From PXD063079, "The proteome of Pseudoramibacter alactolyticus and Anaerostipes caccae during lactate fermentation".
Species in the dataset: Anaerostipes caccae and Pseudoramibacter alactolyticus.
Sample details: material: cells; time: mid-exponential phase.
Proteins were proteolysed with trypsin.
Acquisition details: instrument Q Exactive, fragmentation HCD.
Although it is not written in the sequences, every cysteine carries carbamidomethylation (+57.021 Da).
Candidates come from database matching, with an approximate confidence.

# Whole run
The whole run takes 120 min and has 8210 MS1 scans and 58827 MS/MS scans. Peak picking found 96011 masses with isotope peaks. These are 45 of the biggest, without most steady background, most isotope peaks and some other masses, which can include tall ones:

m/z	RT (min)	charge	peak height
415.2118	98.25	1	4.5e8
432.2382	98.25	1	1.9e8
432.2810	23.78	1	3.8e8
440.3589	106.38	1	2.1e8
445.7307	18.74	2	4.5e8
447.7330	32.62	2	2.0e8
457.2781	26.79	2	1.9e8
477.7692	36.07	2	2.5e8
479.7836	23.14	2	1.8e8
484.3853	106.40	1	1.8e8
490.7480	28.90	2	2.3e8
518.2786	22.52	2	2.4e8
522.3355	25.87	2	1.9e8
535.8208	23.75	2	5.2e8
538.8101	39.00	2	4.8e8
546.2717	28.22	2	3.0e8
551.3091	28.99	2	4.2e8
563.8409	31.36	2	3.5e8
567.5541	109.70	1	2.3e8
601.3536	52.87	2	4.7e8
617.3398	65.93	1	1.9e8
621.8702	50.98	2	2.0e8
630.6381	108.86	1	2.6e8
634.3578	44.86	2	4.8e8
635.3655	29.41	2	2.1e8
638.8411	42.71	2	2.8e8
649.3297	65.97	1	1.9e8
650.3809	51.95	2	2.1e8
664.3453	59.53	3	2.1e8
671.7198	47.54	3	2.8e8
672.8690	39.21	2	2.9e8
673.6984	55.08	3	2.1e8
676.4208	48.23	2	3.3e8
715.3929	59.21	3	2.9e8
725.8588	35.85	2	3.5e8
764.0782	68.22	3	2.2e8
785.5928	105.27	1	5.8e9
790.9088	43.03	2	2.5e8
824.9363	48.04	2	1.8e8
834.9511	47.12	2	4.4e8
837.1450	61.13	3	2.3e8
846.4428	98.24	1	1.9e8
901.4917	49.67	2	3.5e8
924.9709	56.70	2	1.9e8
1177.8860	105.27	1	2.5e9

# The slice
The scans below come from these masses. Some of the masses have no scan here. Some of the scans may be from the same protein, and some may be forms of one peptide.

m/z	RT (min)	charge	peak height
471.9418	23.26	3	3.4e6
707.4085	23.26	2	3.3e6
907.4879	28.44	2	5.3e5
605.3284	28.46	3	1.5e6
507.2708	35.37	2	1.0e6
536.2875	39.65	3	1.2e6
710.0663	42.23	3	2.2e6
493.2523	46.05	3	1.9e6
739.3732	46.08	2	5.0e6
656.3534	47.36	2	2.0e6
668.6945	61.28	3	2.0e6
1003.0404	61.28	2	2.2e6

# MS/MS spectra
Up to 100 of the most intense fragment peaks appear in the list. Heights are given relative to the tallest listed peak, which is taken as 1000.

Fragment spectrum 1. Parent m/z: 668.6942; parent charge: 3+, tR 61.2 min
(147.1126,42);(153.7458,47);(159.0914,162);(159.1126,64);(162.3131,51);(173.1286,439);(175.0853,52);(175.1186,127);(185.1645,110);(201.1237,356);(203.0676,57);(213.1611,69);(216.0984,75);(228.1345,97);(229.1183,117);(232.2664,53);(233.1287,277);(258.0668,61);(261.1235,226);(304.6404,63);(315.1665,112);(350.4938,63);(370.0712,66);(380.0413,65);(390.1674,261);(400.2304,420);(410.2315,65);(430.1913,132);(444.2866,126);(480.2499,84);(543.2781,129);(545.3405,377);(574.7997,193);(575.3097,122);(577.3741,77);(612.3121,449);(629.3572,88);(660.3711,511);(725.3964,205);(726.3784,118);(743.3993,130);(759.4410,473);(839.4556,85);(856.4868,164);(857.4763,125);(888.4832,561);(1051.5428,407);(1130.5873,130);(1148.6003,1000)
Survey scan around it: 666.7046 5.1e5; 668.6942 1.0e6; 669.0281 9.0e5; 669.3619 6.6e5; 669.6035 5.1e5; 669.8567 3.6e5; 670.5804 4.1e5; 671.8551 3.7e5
Assignments:
175.12 → y1
444.29 → y4
545.34 → y5
660.37 → y6
759.44 → y7
888.48 → y8
1051.54 → y9
1148.60 → y10
574.80 → y10++
201.12 → b2
629.36 → b6
743.40 → b7
856.49 → b8
1130.59 → y10-H2O
725.40 → b7-H2O
726.38 → b7-NH3
839.46 → b8-NH3
173.13 → a2
185.16 → int IV-CO
203.07 → int DS
213.16 → int IV
228.13 → int LN
229.12 → int LD
233.13 → int PY-CO
261.12 → int PY
315.17 → int SLN
390.17 → int PYE
Peptide call: SLLDSLNIPYEVDTGIVR (prob. 99%)

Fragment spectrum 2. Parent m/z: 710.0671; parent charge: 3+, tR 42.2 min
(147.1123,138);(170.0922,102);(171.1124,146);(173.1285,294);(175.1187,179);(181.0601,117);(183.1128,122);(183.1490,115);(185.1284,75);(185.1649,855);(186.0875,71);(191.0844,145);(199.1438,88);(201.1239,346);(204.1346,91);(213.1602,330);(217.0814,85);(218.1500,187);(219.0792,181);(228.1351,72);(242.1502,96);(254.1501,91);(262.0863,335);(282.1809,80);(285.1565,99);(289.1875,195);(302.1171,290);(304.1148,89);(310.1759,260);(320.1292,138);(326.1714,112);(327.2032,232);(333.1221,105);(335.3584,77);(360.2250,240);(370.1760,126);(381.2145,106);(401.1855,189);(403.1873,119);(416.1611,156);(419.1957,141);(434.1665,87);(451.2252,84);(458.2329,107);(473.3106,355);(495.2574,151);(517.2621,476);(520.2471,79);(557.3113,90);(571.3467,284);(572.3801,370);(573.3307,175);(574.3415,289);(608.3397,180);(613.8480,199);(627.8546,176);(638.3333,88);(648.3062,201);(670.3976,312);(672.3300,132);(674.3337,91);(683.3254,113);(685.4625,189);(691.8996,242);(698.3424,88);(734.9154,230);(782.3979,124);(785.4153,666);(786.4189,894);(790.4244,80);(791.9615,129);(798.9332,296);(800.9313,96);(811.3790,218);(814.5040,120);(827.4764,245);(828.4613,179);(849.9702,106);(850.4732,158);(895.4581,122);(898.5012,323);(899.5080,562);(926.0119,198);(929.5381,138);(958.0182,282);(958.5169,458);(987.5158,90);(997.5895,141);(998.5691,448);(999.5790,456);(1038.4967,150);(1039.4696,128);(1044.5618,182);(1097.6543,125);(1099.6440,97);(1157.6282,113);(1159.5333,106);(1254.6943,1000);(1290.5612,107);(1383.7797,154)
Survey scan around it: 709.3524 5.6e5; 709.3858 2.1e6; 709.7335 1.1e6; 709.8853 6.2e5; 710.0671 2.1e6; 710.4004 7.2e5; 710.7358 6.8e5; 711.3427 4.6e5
Assignments: no assignments
Peptide call: none found

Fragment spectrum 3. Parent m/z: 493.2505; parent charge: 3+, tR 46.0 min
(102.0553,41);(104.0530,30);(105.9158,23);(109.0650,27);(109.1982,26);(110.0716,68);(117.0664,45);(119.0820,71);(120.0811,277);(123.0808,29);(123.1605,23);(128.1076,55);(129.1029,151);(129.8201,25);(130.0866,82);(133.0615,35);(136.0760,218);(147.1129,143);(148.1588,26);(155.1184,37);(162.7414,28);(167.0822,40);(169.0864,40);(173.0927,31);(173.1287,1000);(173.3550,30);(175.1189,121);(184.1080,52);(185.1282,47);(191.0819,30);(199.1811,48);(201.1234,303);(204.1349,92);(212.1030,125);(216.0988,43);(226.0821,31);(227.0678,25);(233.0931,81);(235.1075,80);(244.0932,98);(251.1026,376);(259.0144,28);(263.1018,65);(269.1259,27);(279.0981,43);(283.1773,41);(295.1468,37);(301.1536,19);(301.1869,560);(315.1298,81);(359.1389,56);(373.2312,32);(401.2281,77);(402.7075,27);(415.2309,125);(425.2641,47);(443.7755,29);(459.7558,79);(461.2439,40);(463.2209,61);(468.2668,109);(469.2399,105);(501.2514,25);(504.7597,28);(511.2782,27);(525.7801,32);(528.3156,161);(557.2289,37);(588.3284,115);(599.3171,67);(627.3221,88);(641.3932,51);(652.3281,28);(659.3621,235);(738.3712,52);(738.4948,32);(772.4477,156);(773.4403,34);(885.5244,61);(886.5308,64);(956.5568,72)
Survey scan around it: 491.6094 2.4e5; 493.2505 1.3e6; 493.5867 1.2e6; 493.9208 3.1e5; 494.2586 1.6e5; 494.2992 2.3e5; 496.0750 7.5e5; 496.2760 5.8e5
Assignments:
175.12 → y1
425.26 → y3
588.33 → y4
659.36 → y5
772.45 → y6
885.52 → y7
956.56 → y8
279.10 → b2
652.33 → b11++
295.15 → y2-NH3
251.10 → a2
315.13 → int NEA
102.06 → Imm-E
110.07 → Imm-H
136.08 → Imm-Y
886.53 → y7 M+1
Peptide call: DYNEALLAYLHR (prob. 90%)

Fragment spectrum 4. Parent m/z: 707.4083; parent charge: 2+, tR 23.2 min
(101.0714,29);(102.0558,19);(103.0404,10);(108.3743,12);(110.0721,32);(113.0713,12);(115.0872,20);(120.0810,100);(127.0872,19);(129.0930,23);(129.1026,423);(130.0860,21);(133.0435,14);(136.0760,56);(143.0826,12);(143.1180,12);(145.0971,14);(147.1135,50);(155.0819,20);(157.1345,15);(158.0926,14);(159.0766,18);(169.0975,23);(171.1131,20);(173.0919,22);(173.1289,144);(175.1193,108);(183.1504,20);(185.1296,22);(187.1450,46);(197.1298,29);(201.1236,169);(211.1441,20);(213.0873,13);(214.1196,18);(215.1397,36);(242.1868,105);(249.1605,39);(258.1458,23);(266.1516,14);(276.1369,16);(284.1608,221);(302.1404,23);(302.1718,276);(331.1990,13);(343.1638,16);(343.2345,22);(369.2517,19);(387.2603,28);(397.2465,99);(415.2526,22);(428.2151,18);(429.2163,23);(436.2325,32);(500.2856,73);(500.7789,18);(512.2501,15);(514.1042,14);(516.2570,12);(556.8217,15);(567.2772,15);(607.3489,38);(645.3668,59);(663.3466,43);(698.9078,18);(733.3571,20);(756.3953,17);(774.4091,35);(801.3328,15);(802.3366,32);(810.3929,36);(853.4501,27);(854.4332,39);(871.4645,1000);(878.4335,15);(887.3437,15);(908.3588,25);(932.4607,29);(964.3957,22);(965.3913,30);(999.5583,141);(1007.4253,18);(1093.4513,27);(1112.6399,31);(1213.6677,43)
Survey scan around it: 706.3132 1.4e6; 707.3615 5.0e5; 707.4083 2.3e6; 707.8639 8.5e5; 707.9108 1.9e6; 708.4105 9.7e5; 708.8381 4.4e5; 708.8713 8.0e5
Assignments:
175.12 → y1
645.37 → y7
774.41 → y8
871.46 → y9
436.23 → y9++
999.56 → y10
500.29 → y10++
1112.64 → y11
556.82 → y11++
607.35 → y12++
201.12 → b2
302.17 → b3
415.25 → b4
158.09 → y1-NH3
756.40 → y8-H2O
853.45 → y9-H2O
854.43 → y9-NH3
284.16 → b3-H2O
397.25 → b4-H2O
173.13 → a2
387.26 → a4
145.10 → int TA-CO
155.08 → int TA-H2O
157.13 → int AI-CO
159.08 → int GT
173.09 → int TA
185.13 → int AI
187.15 → int IT-CO
197.13 → int IT-H2O
215.14 → int IT
242.19 → int LK
343.23 → int TLK
102.06 → Imm-E
Peptide call: SITLKPEGTAGAIR (prob. 99%)

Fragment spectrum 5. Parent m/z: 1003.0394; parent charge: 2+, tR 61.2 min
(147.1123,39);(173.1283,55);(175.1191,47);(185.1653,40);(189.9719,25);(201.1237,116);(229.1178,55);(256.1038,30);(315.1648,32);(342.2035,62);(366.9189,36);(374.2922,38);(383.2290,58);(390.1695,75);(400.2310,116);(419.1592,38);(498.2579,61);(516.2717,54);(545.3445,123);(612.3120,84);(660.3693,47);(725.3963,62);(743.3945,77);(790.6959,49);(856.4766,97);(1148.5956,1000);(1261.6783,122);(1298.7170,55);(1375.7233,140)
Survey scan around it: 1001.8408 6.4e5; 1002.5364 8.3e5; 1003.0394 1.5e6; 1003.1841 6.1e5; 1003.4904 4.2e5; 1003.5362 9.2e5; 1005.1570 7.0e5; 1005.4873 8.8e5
Assignments:
175.12 → y1
545.34 → y5
660.37 → y6
1148.60 → y10
1261.68 → y11
1375.72 → y12
201.12 → b2
516.27 → b5
743.39 → b7
856.48 → b8
498.26 → b5-H2O
173.13 → a2
229.12 → int LD
315.16 → int SLN
342.20 → int LLD
390.17 → int PYE
Peptide call: SLLDSLNIPYEVDTGIVR selected as M+1 (prob. 90%)

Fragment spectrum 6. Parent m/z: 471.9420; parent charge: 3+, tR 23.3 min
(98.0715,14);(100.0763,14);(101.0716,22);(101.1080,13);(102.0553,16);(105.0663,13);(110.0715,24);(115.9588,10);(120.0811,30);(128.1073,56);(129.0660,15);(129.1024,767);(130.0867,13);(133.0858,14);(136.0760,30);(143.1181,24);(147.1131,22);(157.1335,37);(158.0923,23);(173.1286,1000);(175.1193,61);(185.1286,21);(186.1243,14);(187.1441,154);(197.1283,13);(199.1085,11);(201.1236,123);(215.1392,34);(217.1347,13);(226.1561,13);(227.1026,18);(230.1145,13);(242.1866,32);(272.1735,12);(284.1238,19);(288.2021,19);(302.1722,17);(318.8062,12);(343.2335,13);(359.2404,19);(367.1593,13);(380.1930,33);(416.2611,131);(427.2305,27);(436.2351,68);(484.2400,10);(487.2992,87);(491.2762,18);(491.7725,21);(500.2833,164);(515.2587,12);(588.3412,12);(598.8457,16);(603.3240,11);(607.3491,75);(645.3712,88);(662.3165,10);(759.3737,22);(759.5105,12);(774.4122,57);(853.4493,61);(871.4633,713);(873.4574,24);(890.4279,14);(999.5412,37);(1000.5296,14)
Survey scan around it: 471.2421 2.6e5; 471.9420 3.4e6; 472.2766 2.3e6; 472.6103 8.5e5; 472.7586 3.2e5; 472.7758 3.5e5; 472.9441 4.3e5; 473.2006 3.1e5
The same neutral mass as scan 4, in a different charge state and at about the same time. The peaks in common include that scan's b3, y1, y7, y8, y9, y9++, y10++ and y12++.
Assignments:
175.12 → y1
288.20 → y2
359.24 → y3
416.26 → y4
487.30 → y5
588.34 → y6
645.37 → y7
774.41 → y8
871.46 → y9
436.24 → y9++
500.28 → y10++
607.35 → y12++
201.12 → b2
302.17 → b3
158.09 → y1-NH3
853.45 → y9-H2O
427.23 → y9-H2O++
491.28 → y10-H2O++
491.77 → y10-NH3++
173.13 → a2
101.07 → int AG-CO
129.07 → int AG
157.13 → int AI-CO
185.13 → int AI
187.14 → int IT-CO
197.13 → int IT-H2O
199.11 → int PE-CO
215.14 → int IT
226.16 → int KP
227.10 → int PE
230.11 → int GTA
242.19 → int LK
284.12 → int PEG
343.23 → int TLK
101.11 → Imm-K
102.06 → Imm-E
Peptide call: SITLKPEGTAGAIR (prob. 99%)

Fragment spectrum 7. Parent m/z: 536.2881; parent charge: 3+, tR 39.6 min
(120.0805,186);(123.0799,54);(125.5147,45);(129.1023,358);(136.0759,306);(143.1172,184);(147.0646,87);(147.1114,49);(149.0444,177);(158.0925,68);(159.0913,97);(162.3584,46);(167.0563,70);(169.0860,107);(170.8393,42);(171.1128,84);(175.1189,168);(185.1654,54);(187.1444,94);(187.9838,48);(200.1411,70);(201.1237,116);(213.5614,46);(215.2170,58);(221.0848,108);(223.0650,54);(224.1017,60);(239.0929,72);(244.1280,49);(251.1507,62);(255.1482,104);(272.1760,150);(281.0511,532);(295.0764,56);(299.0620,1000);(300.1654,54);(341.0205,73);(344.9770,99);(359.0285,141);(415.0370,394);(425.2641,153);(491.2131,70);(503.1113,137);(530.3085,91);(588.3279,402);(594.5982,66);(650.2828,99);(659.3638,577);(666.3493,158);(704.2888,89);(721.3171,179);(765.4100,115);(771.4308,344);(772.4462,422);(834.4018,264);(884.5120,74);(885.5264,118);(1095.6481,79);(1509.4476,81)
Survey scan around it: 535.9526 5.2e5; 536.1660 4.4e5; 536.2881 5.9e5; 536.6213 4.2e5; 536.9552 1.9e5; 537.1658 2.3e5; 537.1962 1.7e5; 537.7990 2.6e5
Assignments:
175.12 → y1
425.26 → y3
588.33 → y4
659.36 → y5
772.45 → y6
885.53 → y7
244.13 → b2
650.28 → b5
721.32 → b6
834.40 → b7
158.09 → y1-NH3
704.29 → b6-NH3
136.08 → Imm-Y
Peptide call: KDYNEALLAYLHR selected as M+1 (prob. 99%)

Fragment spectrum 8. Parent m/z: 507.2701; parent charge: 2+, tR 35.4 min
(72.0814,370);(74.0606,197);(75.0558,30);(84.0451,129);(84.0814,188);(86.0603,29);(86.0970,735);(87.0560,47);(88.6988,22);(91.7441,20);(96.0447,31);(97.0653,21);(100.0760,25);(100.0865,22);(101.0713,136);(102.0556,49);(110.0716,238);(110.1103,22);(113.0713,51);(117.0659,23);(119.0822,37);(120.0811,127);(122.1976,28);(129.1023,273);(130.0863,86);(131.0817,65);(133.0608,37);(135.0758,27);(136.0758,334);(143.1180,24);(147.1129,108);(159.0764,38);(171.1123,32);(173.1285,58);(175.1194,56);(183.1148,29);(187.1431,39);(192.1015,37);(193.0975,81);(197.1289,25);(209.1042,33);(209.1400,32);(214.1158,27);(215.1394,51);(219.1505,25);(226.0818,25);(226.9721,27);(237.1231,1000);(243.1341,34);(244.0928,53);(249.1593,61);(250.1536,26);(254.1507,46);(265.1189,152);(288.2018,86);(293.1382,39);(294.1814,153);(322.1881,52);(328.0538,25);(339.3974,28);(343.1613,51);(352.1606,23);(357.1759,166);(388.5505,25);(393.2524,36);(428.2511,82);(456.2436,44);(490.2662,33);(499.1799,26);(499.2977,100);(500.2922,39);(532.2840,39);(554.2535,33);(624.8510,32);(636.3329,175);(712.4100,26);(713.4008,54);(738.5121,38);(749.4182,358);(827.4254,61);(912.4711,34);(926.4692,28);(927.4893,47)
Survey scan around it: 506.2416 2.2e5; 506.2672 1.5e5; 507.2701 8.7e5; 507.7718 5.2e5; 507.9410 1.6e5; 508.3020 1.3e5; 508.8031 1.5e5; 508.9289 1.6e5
Assignments:
147.11 → y1
294.18 → y2
393.25 → y3
254.15 → y4++
636.33 → y5
749.42 → y6
912.47 → y7
265.12 → b2
129.10 → y1-H2O
130.09 → y1-NH3
490.27 → y4-NH3
74.06 → a1
237.12 → a2
215.14 → int LE-CO
226.08 → int EN-H2O
243.13 → int LE
244.09 → int EN
343.16 → int ENV
357.18 → int LEN
456.24 → int LENV
72.08 → Imm-V
84.05 → Imm-E-H2O
84.08 → Imm-K-NH3
86.10 → Imm-L/I
87.06 → Imm-N
102.06 → Imm-E
120.08 → Imm-F
136.08 → Imm-Y
Peptide call: TYLENVFK (prob. 99%)

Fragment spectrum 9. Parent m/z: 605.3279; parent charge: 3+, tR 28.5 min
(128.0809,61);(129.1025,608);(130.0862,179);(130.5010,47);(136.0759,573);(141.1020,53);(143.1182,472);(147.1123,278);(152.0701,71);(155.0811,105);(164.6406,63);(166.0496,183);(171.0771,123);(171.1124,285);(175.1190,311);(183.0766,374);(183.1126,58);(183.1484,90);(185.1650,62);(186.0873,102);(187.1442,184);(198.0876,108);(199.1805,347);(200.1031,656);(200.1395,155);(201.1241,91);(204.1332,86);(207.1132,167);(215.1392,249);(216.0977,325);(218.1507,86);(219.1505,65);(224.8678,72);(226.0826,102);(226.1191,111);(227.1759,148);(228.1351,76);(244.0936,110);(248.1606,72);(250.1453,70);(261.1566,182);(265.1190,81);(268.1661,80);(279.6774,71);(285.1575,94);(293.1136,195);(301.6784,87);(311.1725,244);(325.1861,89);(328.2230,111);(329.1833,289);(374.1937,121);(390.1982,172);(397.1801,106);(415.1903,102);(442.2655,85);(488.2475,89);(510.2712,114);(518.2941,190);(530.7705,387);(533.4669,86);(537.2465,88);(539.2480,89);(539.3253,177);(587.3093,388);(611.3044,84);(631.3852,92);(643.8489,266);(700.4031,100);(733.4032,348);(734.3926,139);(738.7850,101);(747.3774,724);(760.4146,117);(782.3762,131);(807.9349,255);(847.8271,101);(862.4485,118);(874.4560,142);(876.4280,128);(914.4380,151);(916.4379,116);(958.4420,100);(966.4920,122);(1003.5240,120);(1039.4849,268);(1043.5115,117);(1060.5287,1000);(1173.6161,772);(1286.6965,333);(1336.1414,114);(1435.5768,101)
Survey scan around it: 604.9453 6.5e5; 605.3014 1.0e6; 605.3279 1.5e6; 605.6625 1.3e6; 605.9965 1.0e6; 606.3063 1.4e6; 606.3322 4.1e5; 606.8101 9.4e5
Assignments:
147.11 → y1
261.16 → y2
390.20 → y3
518.29 → y4
631.39 → y5
760.41 → y6
874.46 → y7
1003.52 → y8
1060.53 → y9
530.77 → y9++
1173.62 → y10
587.31 → y10++
1286.70 → y11
643.85 → y11++
700.40 → y12++
807.93 → y14++
200.10 → b2
415.19 → b4
129.10 → y1-H2O
130.09 → y1-NH3
1043.51 → y9-NH3
183.08 → b2-NH3
397.18 → b4-H2O
510.27 → b5-H2O
311.17 → int NTI-H2O
328.22 → int TII
329.18 → int NTI
442.27 → int NTII
Peptide call: AQNTIIIGENELKENK (prob. 99%)

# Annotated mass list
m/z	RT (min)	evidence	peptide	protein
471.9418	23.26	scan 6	SITLKPEGTAGAIR	hisS
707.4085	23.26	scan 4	SITLKPEGTAGAIR	hisS
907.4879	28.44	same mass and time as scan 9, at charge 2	AQNTIIIGENELKENK	hisS
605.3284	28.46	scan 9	AQNTIIIGENELKENK	hisS
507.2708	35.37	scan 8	TYLENVFK	hisS
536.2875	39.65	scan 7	KDYNEALLAYLHR selected as M+1	hisS
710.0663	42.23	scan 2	no label	-
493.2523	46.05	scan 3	DYNEALLAYLHR	hisS
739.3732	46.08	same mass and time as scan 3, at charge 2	DYNEALLAYLHR	hisS
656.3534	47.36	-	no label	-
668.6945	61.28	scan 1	SLLDSLNIPYEVDTGIVR	hisS
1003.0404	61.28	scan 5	SLLDSLNIPYEVDTGIVR selected as M+1	hisS

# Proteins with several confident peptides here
- Scans 1, 3, 4, 5, 6, 7, 8 and 9: 6 peptides of Histidine--tRNA ligase (hisS, B0MCP9, Anaerostipes caccae). These scans cover residues 5-12, 59-72, 157-169, 224-241 and 359-374 of its 397 residues.